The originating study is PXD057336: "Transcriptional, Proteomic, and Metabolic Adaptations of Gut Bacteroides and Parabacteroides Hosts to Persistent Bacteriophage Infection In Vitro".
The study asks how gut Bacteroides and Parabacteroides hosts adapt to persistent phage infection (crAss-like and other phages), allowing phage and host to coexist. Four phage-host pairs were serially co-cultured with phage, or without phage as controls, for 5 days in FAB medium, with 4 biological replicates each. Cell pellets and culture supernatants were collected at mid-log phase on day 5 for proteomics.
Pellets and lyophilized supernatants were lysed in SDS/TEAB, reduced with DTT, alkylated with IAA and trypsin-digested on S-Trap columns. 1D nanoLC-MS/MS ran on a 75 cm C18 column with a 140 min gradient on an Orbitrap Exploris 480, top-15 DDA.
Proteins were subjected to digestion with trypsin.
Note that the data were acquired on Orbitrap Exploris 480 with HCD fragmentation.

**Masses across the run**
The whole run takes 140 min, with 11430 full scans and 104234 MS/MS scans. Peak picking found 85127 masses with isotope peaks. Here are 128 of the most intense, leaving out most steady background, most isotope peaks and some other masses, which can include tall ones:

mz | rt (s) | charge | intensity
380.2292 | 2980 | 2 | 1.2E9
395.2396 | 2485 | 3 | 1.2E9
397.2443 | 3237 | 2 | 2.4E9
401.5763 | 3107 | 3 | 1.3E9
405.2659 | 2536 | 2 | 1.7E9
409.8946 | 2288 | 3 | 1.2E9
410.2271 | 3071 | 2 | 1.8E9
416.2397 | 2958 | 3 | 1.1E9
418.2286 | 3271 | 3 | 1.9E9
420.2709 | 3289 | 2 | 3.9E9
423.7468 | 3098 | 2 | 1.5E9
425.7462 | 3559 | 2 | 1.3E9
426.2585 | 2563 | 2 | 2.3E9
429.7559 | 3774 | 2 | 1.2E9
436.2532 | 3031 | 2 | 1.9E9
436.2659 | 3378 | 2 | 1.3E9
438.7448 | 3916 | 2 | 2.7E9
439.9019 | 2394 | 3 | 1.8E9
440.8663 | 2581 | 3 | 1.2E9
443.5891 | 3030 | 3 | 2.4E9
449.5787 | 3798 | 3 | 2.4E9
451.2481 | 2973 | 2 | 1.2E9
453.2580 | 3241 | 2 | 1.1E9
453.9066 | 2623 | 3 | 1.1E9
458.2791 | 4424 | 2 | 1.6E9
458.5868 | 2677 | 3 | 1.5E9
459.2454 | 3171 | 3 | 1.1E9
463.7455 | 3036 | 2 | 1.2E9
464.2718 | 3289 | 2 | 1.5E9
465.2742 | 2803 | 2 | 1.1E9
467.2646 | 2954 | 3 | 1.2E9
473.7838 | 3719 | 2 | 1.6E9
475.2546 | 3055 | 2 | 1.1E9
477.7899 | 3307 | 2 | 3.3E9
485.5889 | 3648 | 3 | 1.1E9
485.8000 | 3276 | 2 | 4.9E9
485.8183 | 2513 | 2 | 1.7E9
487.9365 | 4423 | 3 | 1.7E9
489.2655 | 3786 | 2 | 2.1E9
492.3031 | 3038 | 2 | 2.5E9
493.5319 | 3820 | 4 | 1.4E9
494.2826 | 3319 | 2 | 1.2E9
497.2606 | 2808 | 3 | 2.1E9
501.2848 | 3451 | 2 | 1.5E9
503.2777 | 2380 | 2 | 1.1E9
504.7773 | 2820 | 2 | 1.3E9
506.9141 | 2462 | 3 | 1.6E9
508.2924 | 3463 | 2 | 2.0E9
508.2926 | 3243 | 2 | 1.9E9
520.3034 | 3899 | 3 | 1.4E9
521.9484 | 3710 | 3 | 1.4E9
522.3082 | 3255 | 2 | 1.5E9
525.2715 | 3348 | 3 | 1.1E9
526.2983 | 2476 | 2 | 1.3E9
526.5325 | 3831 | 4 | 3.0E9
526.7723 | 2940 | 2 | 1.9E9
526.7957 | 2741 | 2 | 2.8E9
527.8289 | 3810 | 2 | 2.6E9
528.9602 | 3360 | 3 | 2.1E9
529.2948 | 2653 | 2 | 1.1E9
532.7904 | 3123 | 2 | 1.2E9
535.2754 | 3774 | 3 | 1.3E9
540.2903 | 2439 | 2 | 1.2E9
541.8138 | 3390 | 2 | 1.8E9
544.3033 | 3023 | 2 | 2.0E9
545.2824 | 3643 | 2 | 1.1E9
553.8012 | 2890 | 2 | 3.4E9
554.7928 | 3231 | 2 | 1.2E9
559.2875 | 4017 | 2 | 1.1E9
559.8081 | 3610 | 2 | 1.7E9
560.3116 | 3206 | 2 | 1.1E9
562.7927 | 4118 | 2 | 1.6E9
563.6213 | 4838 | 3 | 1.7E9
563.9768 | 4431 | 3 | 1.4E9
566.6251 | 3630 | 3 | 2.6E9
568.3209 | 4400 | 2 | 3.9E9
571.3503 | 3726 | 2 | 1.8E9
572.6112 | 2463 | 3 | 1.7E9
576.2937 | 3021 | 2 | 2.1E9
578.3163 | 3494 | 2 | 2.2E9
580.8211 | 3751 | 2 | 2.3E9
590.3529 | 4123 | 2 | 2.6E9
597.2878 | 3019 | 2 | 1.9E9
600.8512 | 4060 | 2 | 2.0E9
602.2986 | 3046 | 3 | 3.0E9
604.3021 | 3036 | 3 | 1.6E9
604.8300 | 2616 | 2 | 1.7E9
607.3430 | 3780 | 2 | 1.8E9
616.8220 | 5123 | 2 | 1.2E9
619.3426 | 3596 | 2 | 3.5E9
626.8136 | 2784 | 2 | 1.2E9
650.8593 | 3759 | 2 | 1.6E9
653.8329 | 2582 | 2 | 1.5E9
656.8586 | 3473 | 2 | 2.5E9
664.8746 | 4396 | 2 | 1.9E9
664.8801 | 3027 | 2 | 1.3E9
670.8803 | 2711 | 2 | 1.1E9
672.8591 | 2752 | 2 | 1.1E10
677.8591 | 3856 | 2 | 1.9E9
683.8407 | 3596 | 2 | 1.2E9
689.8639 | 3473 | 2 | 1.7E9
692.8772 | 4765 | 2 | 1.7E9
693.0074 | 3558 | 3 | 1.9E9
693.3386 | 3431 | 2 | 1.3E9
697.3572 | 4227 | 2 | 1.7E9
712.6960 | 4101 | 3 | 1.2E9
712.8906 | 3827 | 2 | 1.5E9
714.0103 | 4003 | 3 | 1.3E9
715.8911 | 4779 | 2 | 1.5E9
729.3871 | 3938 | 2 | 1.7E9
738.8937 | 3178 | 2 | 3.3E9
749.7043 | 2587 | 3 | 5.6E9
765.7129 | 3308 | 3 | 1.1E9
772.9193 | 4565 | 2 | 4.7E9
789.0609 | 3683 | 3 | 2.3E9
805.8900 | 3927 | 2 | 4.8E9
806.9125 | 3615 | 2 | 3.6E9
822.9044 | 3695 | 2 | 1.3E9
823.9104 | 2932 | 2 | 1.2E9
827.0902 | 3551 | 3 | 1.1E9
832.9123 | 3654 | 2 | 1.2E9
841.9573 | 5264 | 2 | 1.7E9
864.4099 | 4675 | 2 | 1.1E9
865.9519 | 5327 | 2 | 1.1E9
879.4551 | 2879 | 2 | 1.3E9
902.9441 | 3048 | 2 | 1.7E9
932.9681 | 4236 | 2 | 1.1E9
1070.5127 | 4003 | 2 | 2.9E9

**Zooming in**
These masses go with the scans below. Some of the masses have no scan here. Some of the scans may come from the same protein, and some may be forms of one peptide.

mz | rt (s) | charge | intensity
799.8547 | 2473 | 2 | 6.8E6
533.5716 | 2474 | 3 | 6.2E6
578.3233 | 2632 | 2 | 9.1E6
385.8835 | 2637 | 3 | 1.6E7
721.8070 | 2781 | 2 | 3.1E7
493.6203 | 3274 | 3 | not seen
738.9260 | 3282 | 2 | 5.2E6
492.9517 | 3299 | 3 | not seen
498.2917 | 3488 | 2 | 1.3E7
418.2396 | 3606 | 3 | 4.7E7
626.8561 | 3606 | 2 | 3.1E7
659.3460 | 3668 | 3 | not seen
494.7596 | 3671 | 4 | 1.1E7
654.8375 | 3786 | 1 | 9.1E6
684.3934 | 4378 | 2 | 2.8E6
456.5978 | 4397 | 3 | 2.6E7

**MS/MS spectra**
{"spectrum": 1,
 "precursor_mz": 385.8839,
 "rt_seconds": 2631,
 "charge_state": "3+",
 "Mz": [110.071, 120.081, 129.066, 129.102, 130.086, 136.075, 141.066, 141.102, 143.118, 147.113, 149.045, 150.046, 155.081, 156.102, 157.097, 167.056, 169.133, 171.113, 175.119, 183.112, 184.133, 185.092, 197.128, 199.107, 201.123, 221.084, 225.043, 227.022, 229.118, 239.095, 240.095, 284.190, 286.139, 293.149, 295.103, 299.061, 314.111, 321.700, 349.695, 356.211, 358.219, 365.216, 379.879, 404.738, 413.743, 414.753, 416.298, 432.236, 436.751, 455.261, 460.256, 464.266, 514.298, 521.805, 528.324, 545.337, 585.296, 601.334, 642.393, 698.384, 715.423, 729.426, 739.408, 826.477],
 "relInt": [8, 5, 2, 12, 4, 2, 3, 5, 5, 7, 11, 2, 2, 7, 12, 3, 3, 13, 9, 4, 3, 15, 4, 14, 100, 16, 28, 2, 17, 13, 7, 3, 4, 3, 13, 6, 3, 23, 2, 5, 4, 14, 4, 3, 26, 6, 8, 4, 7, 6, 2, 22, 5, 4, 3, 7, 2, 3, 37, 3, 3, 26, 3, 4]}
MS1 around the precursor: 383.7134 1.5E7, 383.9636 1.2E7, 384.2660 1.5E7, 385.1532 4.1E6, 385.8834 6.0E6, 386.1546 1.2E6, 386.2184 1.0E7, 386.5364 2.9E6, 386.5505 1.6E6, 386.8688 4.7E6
Explained peaks:
y(1)-H2O 129.102
y(1)-NH3 130.086
y(1) 147.113
PS-CO internal 157.097
TP-CO internal 171.113
PS internal 185.092
TP internal 199.107
a(2) 201.123
b(2) 229.118
TPS internal 286.139
y(5)(2+) 321.700
y(6)-H2O(2+) 356.211
y(6)(2+) 365.216
precursor-H2O(3+) 379.879
y(7)-H2O(2+) 404.738
y(7)(2+) 413.743
y(3) 416.298
y(8)-H2O(2+) 455.261
y(8)(2+) 464.266
y(4) 545.337
y(5) 642.393
y(6) 729.426
y(7) 826.477
Possible identities:
#1 DITPSPELRK - near certain, 99%
From: DUF488 family protein (DWX27_17025, A0A3E4IQE8, Bacteroides intestinalis)

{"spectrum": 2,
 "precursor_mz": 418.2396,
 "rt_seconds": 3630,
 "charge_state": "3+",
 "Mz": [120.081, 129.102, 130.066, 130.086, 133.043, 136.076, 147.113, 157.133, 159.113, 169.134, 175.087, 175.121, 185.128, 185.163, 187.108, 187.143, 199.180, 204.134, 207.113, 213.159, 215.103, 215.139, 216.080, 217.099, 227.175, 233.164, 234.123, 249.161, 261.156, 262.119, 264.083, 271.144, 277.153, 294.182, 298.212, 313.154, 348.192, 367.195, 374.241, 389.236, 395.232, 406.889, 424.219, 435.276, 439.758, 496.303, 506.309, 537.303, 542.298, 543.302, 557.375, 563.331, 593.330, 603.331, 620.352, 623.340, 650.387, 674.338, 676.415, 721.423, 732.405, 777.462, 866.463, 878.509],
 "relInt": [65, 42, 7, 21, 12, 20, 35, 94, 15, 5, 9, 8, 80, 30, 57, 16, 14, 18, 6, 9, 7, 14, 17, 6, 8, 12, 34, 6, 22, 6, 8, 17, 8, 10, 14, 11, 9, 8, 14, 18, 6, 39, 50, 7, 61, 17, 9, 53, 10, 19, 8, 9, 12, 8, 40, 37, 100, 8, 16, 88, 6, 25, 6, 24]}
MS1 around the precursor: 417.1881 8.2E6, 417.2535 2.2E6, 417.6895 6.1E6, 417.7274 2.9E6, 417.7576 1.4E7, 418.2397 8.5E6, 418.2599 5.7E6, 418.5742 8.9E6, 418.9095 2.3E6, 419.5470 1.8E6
Explained peaks:
imm. F 120.081
y(1)-H2O 129.102
y(1)-NH3 130.086
imm. Y 136.076
y(1) 147.113
a(2) 234.123
b(2) 262.119
y(6)(2+) 389.236
y(7)(2+) 439.758
y(8)(2+) 496.303
y(4) 563.331
y(5) 676.415
y(6) 777.462
y(7) 878.509
Possible identities:
#1 NFLTTIRPYK - near certain, 99%
From: DUF488 family protein (DWX27_17025, A0A3E4IQE8, Bacteroides intestinalis)

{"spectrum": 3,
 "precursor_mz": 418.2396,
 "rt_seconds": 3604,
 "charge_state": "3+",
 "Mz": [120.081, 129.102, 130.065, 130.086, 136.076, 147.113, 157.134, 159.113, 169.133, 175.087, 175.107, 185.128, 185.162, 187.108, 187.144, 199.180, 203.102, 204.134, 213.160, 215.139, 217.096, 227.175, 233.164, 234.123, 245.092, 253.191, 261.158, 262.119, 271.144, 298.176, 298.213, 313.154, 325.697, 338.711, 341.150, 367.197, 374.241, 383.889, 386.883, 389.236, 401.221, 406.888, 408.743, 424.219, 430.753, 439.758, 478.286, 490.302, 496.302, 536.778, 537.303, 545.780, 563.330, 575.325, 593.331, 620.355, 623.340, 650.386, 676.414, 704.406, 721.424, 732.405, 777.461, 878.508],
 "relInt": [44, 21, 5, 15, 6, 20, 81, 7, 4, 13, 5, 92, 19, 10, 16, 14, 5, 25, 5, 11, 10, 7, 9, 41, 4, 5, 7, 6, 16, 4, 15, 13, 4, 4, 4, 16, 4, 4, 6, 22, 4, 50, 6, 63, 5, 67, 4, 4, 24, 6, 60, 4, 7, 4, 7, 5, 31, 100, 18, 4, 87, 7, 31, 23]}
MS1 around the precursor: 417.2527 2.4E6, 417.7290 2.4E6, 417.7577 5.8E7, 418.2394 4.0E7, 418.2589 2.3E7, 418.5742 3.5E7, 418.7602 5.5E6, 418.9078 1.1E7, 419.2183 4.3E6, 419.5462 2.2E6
The same precursor as scan 2 and at about the same time. Recurring here: that scan's y(1), y(4), y(5), y(6), y(6)(2+), y(7), y(7)(2+) and y(8)(2+).
Explained peaks:
imm. F 120.081
y(1)-H2O 129.102
y(1)-NH3 130.086
imm. Y 136.076
y(1) 147.113
a(2) 234.123
b(2)-NH3 245.092
b(2) 262.119
y(5)(2+) 338.711
y(6)(2+) 389.236
y(7)-H2O(2+) 430.753
y(7)(2+) 439.758
y(8)(2+) 496.302
y(4) 563.330
y(5) 676.414
y(6) 777.461
y(7) 878.508
Possible identities:
#1 NFLTTIRPYK - near certain, 99%
From: DUF488 family protein (DWX27_17025, A0A3E4IQE8, Bacteroides intestinalis)

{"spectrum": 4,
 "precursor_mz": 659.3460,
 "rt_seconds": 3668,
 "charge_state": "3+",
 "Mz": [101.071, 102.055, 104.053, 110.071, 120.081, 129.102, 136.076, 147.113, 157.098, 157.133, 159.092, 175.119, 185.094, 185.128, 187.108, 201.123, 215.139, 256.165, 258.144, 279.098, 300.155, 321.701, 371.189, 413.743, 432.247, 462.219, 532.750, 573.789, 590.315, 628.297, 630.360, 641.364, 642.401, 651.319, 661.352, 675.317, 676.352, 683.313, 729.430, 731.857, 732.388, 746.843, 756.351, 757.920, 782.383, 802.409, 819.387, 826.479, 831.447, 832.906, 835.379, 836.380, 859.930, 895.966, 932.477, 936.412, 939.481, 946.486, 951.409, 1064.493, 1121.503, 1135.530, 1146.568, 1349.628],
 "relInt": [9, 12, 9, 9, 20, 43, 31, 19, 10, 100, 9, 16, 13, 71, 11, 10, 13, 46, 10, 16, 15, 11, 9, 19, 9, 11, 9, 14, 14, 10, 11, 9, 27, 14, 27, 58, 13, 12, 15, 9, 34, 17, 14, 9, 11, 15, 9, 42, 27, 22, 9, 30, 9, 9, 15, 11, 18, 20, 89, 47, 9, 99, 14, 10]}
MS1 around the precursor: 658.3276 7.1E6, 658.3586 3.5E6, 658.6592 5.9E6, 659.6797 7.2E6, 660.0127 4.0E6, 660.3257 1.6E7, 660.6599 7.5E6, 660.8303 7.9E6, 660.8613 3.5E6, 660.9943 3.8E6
Compared with scan 1, the neutral mass is about 820.39 Da heavier. The peaks in common include that scan's y(1), y(5)(2+), y(6), y(7) and y(7)(2+).
Explained peaks:
imm. E 102.055
y(1)-H2O 129.102
imm. Y 136.076
y(1) 147.113
imm. W 159.092
b(2) 279.098
y(5)(2+) 321.701
y(7)(2+) 413.743
y(6) 729.430
y(7) 826.479
b(7) 936.412
Possible identities:
#1 YDVWEKDITPSPELRK - very likely, 90%
From: DUF488 family protein (DWX27_17025, A0A3E4IQE8, Bacteroides intestinalis)
Apparently also in the isolation window: AIALDC(+57.02)TIDEAK/2 at m/z 660.33, with b(2) 185.128, b(3) 256.165, y(4) 462.219, y(6) 676.352, y(7) 836.380, y(8) 951.409, y(9) 1064.493, y(10) 1135.530

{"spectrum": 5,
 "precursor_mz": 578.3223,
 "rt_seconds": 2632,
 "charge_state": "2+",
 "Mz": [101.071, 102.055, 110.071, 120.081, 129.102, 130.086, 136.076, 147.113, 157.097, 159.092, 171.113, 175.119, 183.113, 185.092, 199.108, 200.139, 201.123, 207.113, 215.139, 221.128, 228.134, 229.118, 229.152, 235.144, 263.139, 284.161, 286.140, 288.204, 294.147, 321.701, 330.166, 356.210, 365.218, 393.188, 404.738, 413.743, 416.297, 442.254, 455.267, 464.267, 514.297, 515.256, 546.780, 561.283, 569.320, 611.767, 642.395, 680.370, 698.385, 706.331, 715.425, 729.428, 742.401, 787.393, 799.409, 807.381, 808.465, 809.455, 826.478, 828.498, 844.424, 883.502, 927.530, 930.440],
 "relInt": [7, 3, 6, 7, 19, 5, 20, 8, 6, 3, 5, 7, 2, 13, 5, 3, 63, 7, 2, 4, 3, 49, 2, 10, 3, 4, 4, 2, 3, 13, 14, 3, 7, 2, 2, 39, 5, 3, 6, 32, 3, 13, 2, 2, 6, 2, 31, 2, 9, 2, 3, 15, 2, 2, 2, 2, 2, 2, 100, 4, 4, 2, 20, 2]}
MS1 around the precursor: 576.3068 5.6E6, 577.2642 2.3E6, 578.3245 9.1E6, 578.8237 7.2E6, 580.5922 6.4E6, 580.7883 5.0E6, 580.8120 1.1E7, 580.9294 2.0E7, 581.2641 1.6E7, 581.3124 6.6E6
Same neutral mass as scan 1, in a different charge state and at about the same time. Recurring here: scan 1's y(3), y(5), y(5)(2+), y(6), y(6)(2+), y(7), y(7)(2+) and y(8)(2+).
Explained peaks:
imm. E 102.055
y(1)-H2O 129.102
y(1)-NH3 130.086
y(1) 147.113
PS-CO internal 157.097
TP-CO internal 171.113
PS internal 185.092
TP internal 199.108
a(2) 201.123
IT internal 215.139
b(2) 229.118
TPS internal 286.140
y(5)(2+) 321.701
b(3) 330.166
y(6)-H2O(2+) 356.210
y(6)(2+) 365.218
y(7)-H2O(2+) 404.738
y(7)(2+) 413.743
y(3) 416.297
y(8)-H2O(2+) 455.267
y(8)(2+) 464.267
precursor-H2O(2+) 569.320
y(5) 642.395
PSPELR internal 680.370
y(6) 729.428
y(7)-H2O 808.465
y(7)-NH3 809.455
y(7) 826.478
y(8) 927.530
Possible identities:
#1 DITPSPELRK - near certain, 99%
From: DUF488 family protein (DWX27_17025, A0A3E4IQE8, Bacteroides intestinalis)

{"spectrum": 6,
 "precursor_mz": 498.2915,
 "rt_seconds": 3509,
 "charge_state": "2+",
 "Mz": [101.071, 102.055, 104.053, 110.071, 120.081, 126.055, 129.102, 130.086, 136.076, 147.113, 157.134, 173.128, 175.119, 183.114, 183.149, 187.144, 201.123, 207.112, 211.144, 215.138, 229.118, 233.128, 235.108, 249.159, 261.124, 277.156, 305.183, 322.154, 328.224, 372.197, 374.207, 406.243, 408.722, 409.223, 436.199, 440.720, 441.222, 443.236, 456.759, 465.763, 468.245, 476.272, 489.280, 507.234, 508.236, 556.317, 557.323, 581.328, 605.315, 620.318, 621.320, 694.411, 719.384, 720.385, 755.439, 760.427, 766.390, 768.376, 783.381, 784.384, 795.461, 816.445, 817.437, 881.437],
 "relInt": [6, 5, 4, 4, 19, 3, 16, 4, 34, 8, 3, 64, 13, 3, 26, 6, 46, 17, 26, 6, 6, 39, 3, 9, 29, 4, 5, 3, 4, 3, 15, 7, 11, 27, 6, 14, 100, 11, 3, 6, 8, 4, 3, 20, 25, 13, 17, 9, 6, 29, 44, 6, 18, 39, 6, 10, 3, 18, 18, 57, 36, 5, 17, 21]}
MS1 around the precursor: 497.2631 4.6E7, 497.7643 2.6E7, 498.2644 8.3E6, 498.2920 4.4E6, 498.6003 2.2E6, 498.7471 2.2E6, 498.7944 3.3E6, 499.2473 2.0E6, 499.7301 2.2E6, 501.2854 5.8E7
Explained peaks:
y(1)-H2O 129.102
y(1)-NH3 130.086
imm. Y 136.076
y(1) 147.113
a(2) 173.128
b(2)-H2O 183.114
b(2) 201.123
y(3) 305.183
TLL internal 328.224
y(4) 468.245
y(5) 581.328
y(6) 694.411
y(7) 795.461
Possible identities:
#1 TVTLLYASK - near certain, 99%
From: DUF488 family protein (DWX27_17025, A0A3E4IQE8, Bacteroides intestinalis)
Apparently also in the isolation window: LPYLANM(+15.99)R/2 at m/z 497.26, with y(1) 175.119, b(2) 211.144, y(2) 322.154, b(3) 374.207, y(3) 436.199, y(4) 507.234, y(5) 620.318, y(6) 783.381

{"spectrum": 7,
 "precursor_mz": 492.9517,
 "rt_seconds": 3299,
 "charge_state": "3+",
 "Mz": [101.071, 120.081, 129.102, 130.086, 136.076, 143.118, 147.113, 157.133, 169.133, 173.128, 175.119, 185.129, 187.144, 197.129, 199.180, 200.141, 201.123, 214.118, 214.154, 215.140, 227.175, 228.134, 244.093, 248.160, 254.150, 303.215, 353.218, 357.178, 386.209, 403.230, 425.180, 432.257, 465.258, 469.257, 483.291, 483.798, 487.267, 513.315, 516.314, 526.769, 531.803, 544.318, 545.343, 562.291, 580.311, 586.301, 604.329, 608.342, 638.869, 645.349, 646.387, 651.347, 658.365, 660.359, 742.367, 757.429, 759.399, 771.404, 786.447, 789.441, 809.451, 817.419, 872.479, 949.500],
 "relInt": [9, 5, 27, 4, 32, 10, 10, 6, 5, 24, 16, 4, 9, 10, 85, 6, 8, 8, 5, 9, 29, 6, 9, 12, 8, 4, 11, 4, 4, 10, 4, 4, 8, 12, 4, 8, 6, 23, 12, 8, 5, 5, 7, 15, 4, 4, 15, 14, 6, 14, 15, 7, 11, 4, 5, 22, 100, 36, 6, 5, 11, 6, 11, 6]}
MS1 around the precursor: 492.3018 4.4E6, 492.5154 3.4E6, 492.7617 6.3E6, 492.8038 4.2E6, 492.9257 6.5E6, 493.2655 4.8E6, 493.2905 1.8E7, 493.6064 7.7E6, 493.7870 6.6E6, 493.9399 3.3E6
Compared with scan 6, the neutral mass is about 481.26 Da heavier. The peaks in common include that scan's b(2). Moved by the same mass: scan 6's y(3) to 786.447 (y(7) here), y(4) to 949.500 (y(8) here).
Explained peaks:
imm. Y 136.076
a(2) 173.128
y(1) 175.119
b(2) 201.123
y(9)(2+) 531.803
y(11)(2+) 638.869
y(7) 786.447
y(8) 949.500
Possible identities:
#1 TVTLLYASKEPVR - very likely, 90%
From: DUF488 family protein (DWX27_17025, A0A3E4IQE8, Bacteroides intestinalis)
Apparently also in the isolation window: LINEIVER/2 at m/z 493.29, with b(2) 227.175, y(3) 403.230, y(4) 516.314, y(6) 759.399, y(7) 872.479

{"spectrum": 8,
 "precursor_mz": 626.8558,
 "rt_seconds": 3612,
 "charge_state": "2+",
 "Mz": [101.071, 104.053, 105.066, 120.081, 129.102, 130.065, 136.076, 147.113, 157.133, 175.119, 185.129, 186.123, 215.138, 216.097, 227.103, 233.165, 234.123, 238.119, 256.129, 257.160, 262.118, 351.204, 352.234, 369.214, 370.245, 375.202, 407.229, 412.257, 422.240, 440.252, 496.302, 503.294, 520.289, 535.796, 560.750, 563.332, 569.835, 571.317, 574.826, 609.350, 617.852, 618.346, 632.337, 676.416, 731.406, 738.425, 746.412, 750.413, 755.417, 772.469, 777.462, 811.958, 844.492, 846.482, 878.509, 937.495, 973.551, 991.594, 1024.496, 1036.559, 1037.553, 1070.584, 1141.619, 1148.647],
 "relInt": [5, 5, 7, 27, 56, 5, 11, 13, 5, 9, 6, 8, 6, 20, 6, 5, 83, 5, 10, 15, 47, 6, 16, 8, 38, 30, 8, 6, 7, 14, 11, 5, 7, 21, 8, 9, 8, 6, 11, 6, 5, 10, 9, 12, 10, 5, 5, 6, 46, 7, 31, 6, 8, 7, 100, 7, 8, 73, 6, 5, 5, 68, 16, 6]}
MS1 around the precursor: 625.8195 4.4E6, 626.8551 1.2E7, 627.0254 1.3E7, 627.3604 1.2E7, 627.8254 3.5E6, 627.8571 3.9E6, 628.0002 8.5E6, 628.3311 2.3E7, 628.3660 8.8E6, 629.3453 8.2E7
Same neutral mass as scan 2, at another charge and at about the same time. Shared peaks include scan 2's b(2), y(1), y(4), y(5), y(6), y(7) and y(8)(2+).
Explained peaks:
imm. F 120.081
y(1)-H2O 129.102
imm. Y 136.076
y(1) 147.113
LT internal 215.138
a(2) 234.123
b(2) 262.118
b(3) 375.202
y(3) 407.229
y(8)(2+) 496.302
y(4) 563.332
y(9)(2+) 569.835
precursor-H2O(2+) 617.852
precursor-NH3(2+) 618.346
y(5) 676.416
y(6) 777.462
b(7) 846.482
y(7) 878.509
y(8) 991.594
Possible identities:
#1 NFLTTIRPYK - near certain, 99%
From: DUF488 family protein (DWX27_17025, A0A3E4IQE8, Bacteroides intestinalis)

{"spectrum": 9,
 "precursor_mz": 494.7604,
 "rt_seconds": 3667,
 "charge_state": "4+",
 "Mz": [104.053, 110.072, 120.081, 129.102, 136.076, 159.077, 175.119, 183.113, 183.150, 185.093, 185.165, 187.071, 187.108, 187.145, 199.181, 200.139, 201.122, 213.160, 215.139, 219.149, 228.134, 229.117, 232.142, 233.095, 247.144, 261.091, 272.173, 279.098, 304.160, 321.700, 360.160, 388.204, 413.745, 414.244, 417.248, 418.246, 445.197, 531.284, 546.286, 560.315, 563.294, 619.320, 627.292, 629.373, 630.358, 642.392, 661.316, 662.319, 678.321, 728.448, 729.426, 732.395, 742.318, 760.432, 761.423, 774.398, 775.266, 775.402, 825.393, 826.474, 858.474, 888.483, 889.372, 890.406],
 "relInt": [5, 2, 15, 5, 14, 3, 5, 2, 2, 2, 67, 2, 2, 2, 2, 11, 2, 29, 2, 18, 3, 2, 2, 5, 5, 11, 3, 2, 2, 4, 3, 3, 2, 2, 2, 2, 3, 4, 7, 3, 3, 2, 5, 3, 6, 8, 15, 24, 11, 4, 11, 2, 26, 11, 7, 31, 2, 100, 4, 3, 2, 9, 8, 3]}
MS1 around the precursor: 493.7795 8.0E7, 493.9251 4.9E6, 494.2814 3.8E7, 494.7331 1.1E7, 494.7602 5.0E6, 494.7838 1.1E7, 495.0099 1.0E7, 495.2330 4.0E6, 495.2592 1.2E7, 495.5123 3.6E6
Same neutral mass as scan 4, at another charge and at about the same time. The peaks in common include that scan's b(2), y(5)(2+), y(6), y(7) and y(7)(2+).
Explained peaks:
y(1)-H2O 129.102
imm. Y 136.076
y(3)-NH3(2+) 200.139
b(2)-H2O 261.091
b(2) 279.098
y(5)(2+) 321.700
b(3)-H2O 360.160
y(7)(2+) 413.745
y(5) 642.392
y(6) 729.426
y(7) 826.474
Possible identities:
#1 YDVWEKDITPSPELRK - very likely, 90%
From: DUF488 family protein (DWX27_17025, A0A3E4IQE8, Bacteroides intestinalis)
Apparently also in the isolation window: VILDEIER/2 at m/z 493.78, with y(1) 175.119, b(2) 213.160, y(2) 304.160, y(3) 417.248, y(4) 546.286, y(5) 661.316, y(6) 774.398

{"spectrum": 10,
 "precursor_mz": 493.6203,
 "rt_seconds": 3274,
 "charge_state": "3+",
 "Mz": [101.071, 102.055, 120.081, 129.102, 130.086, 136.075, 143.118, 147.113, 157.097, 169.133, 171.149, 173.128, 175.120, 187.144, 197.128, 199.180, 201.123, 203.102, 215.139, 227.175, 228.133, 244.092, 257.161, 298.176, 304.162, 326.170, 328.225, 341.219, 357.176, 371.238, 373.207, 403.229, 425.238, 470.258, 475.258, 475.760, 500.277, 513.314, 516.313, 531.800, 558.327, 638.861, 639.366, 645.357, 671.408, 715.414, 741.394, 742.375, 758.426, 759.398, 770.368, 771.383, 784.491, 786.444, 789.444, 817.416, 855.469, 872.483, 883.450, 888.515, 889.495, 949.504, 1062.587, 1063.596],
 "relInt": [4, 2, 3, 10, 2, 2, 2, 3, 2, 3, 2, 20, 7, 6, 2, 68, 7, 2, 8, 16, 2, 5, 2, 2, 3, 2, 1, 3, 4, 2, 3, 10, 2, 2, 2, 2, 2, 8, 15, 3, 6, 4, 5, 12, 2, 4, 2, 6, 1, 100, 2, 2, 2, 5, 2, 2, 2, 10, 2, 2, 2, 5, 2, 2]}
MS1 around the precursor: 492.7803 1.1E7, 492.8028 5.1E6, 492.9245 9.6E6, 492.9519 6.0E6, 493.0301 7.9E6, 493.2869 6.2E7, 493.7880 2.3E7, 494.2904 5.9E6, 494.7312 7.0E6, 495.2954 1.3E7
Explained peaks:
imm. E 102.055
imm. Y 136.075
a(2) 173.128
y(1) 175.120
b(2) 201.123
y(2)-NH3 257.161
y(3) 371.238
y(8)(2+) 475.258
y(8)(2+) 13C 475.760
y(4) 500.277
y(9)(2+) 531.800
y(11)(2+) 638.861
y(11)(2+) 13C 639.366
y(6) 715.414
y(7) 786.444
y(8) 949.504
y(9) 1062.587
y(9) 13C 1063.596
Possible identities:
#1 TVTLLYASKEPVR selected as M+2 - very likely, 95%
From: DUF488 family protein (DWX27_17025, A0A3E4IQE8, Bacteroides intestinalis)

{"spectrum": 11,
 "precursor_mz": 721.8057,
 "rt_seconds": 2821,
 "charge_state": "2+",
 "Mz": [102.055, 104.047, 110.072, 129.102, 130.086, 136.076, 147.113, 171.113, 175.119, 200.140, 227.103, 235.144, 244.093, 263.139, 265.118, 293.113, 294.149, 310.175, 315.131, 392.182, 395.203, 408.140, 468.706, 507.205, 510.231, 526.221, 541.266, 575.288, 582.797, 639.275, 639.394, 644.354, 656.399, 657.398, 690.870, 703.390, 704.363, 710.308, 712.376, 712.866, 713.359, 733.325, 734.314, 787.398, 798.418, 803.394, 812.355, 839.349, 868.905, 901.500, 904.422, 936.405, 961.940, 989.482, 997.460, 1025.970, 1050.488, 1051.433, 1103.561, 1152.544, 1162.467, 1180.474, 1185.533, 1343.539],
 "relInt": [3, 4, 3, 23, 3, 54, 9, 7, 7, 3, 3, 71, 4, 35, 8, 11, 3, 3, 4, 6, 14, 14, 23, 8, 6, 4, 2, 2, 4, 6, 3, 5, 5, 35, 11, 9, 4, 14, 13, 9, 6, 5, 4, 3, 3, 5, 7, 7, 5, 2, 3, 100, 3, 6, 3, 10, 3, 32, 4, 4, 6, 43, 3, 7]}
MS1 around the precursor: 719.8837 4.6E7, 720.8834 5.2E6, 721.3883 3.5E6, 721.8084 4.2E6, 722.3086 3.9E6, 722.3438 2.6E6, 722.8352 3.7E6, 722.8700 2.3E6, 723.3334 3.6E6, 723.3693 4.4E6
Explained peaks:
imm. E 102.055
imm. Y 136.076
y(1) 175.119
PE internal 227.103
a(2) 235.144
b(2) 263.139
YE-CO internal 265.118
YE internal 293.113
b(3) 392.182
y(3) 395.203
YED internal 408.140
y(8)(2+) 468.706
b(4) 507.205
y(4) 510.231
y(9)(2+) 526.221
y(5) 639.275
y(6) 710.308
y(7) 839.349
y(8) 936.405
y(9) 1051.433
y(10)-H2O 1162.467
y(10) 1180.474
y(11) 1343.539
Possible identities:
#1 VYEDPEAEDGYR - near certain, 99%
From: DUF488 family protein (DWX27_17025, A0A3E4IQE8, Bacteroides intestinalis)

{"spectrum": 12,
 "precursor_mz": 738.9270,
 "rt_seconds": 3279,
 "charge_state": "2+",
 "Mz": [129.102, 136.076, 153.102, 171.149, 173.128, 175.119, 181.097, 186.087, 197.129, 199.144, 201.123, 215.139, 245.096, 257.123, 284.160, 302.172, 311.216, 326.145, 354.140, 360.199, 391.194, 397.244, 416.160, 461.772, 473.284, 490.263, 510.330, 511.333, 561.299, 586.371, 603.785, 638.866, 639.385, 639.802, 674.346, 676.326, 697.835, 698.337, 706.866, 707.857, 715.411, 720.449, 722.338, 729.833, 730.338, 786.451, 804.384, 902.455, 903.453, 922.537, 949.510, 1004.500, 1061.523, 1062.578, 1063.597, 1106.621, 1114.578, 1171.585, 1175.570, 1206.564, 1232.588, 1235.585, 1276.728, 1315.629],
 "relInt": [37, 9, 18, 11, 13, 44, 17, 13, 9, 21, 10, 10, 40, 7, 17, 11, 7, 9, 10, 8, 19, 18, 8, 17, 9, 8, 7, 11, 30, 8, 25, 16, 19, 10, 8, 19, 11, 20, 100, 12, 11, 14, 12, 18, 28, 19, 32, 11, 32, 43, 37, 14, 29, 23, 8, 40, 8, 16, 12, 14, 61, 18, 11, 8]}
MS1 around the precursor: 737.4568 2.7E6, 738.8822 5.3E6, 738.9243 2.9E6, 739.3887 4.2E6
The same neutral mass as scan 7, in a different charge state and at about the same time. Recurring here: scan 7's b(2), y(1), y(7), y(8) and y(11)(2+).
Explained peaks:
imm. Y 136.076
a(2) 173.128
y(1) 175.119
b(2) 201.123
b(3)-H2O 284.160
b(3) 302.172
b(4)-H2O 397.244
b(5)-H2O 510.330
y(11)(2+) 638.866
y(6) 715.411
y(7) 786.451
y(8) 949.510
y(11) 1276.728
Possible identities:
#1 TVTLLYASKEPVR - near certain, 99%
From: DUF488 family protein (DWX27_17025, A0A3E4IQE8, Bacteroides intestinalis)

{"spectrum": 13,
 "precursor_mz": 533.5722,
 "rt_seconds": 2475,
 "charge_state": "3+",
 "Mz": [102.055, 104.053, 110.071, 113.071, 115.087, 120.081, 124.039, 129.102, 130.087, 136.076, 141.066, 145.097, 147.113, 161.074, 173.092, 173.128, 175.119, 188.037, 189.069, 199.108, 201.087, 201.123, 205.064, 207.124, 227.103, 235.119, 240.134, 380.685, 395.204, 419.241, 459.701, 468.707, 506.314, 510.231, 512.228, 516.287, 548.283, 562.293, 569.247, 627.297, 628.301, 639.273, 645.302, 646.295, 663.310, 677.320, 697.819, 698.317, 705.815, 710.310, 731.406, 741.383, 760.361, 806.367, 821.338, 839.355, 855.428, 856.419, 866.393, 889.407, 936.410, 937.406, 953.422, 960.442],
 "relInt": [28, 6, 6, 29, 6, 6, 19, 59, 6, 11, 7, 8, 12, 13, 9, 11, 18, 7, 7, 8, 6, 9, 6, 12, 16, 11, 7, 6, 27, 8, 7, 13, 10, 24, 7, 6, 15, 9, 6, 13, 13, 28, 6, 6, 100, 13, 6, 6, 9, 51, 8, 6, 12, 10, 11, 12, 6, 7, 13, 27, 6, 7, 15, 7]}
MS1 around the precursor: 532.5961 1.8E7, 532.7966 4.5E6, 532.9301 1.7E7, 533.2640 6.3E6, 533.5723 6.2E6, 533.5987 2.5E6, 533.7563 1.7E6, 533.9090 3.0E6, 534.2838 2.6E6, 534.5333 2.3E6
Against scan 11, this peptide measures about 156.10 Da heavier. Shared peaks include scan 11's y(1), y(3), y(4), y(5), y(6), y(7), y(8) and y(8)(2+). Moved by the same mass: that scan's b(2) to 419.241 (b(3) here), b(3) to 548.283 (b(4) here), b(4) to 663.310 (b(5) here).
Explained peaks:
imm. E 102.055
b(2)-NH3(2+) 120.081
imm. Y 136.076
EA-CO internal 173.092
y(1) 175.119
PE-CO internal 199.108
EA internal 201.087
PE internal 227.103
b(6)(2+) 380.685
y(3) 395.204
b(3) 419.241
y(8)-H2O(2+) 459.701
y(8)(2+) 468.707
y(4) 510.231
b(4) 548.283
y(5) 639.273
b(5)-H2O 645.302
b(5) 663.310
y(6) 710.310
b(6) 760.361
y(7)-H2O 821.338
y(7) 839.355
b(7) 889.407
y(8) 936.410
y(8) 13C 937.406
b(8) 960.442
Possible identities:
#1 RVYEDPEAEDGYR - near certain, 99%
From: DUF488 family protein (DWX27_17025, A0A3E4IQE8, Bacteroides intestinalis)

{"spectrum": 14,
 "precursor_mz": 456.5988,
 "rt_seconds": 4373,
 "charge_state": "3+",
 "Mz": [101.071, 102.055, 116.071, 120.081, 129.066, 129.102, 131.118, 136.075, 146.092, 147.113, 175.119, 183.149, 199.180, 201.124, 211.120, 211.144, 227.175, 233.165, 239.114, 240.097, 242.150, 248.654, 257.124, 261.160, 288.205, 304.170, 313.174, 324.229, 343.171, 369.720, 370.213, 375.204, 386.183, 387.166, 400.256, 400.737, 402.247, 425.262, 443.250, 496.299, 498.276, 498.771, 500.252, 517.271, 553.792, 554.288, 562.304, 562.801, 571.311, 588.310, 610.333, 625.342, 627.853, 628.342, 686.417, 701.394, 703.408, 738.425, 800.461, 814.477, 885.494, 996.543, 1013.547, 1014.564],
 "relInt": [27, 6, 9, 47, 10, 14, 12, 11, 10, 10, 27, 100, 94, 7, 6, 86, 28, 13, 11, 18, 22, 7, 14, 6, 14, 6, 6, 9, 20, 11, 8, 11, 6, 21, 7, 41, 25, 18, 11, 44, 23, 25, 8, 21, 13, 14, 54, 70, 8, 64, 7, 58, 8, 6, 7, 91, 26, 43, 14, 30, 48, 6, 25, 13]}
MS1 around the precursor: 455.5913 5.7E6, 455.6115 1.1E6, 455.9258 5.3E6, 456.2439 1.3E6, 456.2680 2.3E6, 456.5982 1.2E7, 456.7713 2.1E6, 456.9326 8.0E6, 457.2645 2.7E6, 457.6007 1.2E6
Explained peaks:
imm. Q 101.071
imm. E 102.055
imm. F 120.081
y(1) 175.119
a(2) 199.180
b(2) 227.175
FL-CO internal 233.165
LQ internal 242.150
y(4)(2+) 248.654
QQ internal 257.124
FL internal 261.160
y(2) 288.205
y(5)-H2O(2+) 304.170
y(5)(2+) 313.174
y(6)(2+) 369.720
y(3) 425.262
y(7)(2+) 443.250
y(4) 496.299
y(8)-H2O(2+) 498.276
y(8)-NH3(2+) 498.771
y(9)-H2O(2+) 562.304
y(9)-NH3(2+) 562.801
y(9)(2+) 571.311
y(5) 625.342
y(10)(2+) 627.853
y(6) 738.425
y(7) 885.494
y(8) 1013.547
Possible identities:
#1 ILQQFLEAHLR - near certain, 99%
From: DUF488 family protein (DWX27_17025, A0A3E4IQE8, Bacteroides intestinalis)

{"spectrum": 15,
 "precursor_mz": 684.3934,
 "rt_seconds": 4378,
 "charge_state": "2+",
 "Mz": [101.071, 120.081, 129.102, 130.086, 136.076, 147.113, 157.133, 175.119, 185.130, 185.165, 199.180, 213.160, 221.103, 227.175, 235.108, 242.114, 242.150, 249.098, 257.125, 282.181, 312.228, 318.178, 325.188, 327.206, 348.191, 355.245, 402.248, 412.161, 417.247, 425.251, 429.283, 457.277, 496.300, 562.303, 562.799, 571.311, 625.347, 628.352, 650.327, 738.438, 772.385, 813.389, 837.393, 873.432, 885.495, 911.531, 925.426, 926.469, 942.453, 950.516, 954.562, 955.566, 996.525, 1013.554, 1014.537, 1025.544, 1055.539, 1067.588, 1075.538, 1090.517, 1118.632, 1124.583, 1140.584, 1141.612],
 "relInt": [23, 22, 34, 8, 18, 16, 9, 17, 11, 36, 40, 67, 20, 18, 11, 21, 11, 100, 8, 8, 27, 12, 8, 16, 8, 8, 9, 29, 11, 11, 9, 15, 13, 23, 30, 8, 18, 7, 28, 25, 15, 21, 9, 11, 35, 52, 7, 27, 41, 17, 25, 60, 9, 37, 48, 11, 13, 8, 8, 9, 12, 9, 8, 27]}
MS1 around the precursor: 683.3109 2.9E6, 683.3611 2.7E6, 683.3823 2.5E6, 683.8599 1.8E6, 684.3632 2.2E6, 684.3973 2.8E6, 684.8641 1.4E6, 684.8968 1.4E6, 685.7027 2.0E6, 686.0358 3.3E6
Same neutral mass as scan 14, in a different charge state and at about the same time. Shared peaks include scan 14's b(2), y(1), y(4), y(5), y(7), y(8) and y(9)(2+).
Explained peaks:
imm. Q 101.071
imm. F 120.081
y(1) 175.119
a(2) 199.180
b(2) 227.175
y(4) 496.300
y(9)-H2O(2+) 562.303
y(9)-NH3(2+) 562.799
y(9)(2+) 571.311
y(5) 625.347
y(7) 885.495
y(8)-NH3 996.525
y(8) 1013.554
y(9)-NH3 1124.583
y(9) 1141.612
Possible identities:
#1 ILQQFLEAHLR - near certain, 99%
From: DUF488 family protein (DWX27_17025, A0A3E4IQE8, Bacteroides intestinalis)

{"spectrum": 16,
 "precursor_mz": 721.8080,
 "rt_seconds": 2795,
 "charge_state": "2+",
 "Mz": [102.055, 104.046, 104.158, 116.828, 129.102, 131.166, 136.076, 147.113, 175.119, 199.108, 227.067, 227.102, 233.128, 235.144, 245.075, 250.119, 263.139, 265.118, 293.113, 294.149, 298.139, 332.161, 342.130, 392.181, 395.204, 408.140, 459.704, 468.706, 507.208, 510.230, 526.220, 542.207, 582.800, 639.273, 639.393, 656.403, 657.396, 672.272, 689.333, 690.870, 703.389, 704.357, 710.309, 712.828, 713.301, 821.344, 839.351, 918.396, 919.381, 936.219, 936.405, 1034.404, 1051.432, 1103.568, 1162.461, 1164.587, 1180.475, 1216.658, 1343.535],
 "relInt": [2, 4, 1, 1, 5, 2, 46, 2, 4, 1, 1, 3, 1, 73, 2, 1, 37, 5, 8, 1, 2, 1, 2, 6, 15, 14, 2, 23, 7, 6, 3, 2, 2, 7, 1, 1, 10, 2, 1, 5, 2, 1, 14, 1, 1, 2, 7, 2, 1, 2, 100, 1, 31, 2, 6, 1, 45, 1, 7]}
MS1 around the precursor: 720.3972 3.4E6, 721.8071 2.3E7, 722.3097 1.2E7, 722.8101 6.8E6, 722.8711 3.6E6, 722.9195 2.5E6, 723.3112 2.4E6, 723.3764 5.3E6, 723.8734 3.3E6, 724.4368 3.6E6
The same precursor as scan 11 and at about the same time. The peaks in common include that scan's y(6), y(7), y(8), y(8)(2+), y(9), y(9)(2+), y(10) and y(11).
Explained peaks:
imm. E 102.055
imm. Y 136.076
y(1) 175.119
PE-CO internal 199.108
ED-H2O internal 227.067
PE internal 227.102
a(2) 235.144
ED internal 245.075
b(2) 263.139
YE-CO internal 265.118
YE internal 293.113
PEA internal 298.139
EDP internal 342.130
b(3) 392.181
y(3) 395.204
YED internal 408.140
y(8)-H2O(2+) 459.704
y(8)(2+) 468.706
b(4) 507.208
y(4) 510.230
y(9)(2+) 526.220
PEAED internal 542.207
y(5) 639.273
y(11)(2+) 672.272
y(6) 710.309
y(7)-H2O 821.344
y(7) 839.351
y(8)-H2O 918.396
y(8)-NH3 919.381
y(8) 936.405
y(9)-NH3 1034.404
y(9) 1051.432
y(10)-H2O 1162.461
y(10) 1180.475
y(11) 1343.535
Possible identities:
#1 VYEDPEAEDGYR - near certain, 99%
From: DUF488 family protein (DWX27_17025, A0A3E4IQE8, Bacteroides intestinalis)

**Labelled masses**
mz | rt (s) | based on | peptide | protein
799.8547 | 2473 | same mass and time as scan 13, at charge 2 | RVYEDPEAEDGYR | DUF488 family protein (A0A3E4IQE8)
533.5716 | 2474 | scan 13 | RVYEDPEAEDGYR | DUF488 family protein (A0A3E4IQE8)
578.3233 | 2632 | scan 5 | DITPSPELRK | DUF488 family protein (A0A3E4IQE8)
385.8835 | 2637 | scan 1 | DITPSPELRK | DUF488 family protein (A0A3E4IQE8)
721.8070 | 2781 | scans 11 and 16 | VYEDPEAEDGYR | DUF488 family protein (A0A3E4IQE8)
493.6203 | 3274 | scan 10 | TVTLLYASKEPVR selected as M+2 | DUF488 family protein (A0A3E4IQE8)
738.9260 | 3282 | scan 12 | TVTLLYASKEPVR | DUF488 family protein (A0A3E4IQE8)
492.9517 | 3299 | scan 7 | TVTLLYASKEPVR | DUF488 family protein (A0A3E4IQE8)
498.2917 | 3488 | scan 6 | TVTLLYASK | DUF488 family protein (A0A3E4IQE8)
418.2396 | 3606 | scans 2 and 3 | NFLTTIRPYK | DUF488 family protein (A0A3E4IQE8)
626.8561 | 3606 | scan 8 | NFLTTIRPYK | DUF488 family protein (A0A3E4IQE8)
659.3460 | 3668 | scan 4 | YDVWEKDITPSPELRK | DUF488 family protein (A0A3E4IQE8)
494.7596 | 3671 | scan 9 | YDVWEKDITPSPELRK | DUF488 family protein (A0A3E4IQE8)
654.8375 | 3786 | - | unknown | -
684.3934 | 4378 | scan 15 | ILQQFLEAHLR | DUF488 family protein (A0A3E4IQE8)
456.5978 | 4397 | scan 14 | ILQQFLEAHLR | DUF488 family protein (A0A3E4IQE8)

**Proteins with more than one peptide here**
- Scans 1, 2, 3, 4, 5, 6, 7, 8, 9, 10, 11, 12, 13, 14, 15 and 16: 8 peptides of DUF488 family protein (DWX27_17025, A0A3E4IQE8, Bacteroides intestinalis). These scans cover residues 8-20, 38-53, 82-104 and 109-119 of its 119 residues.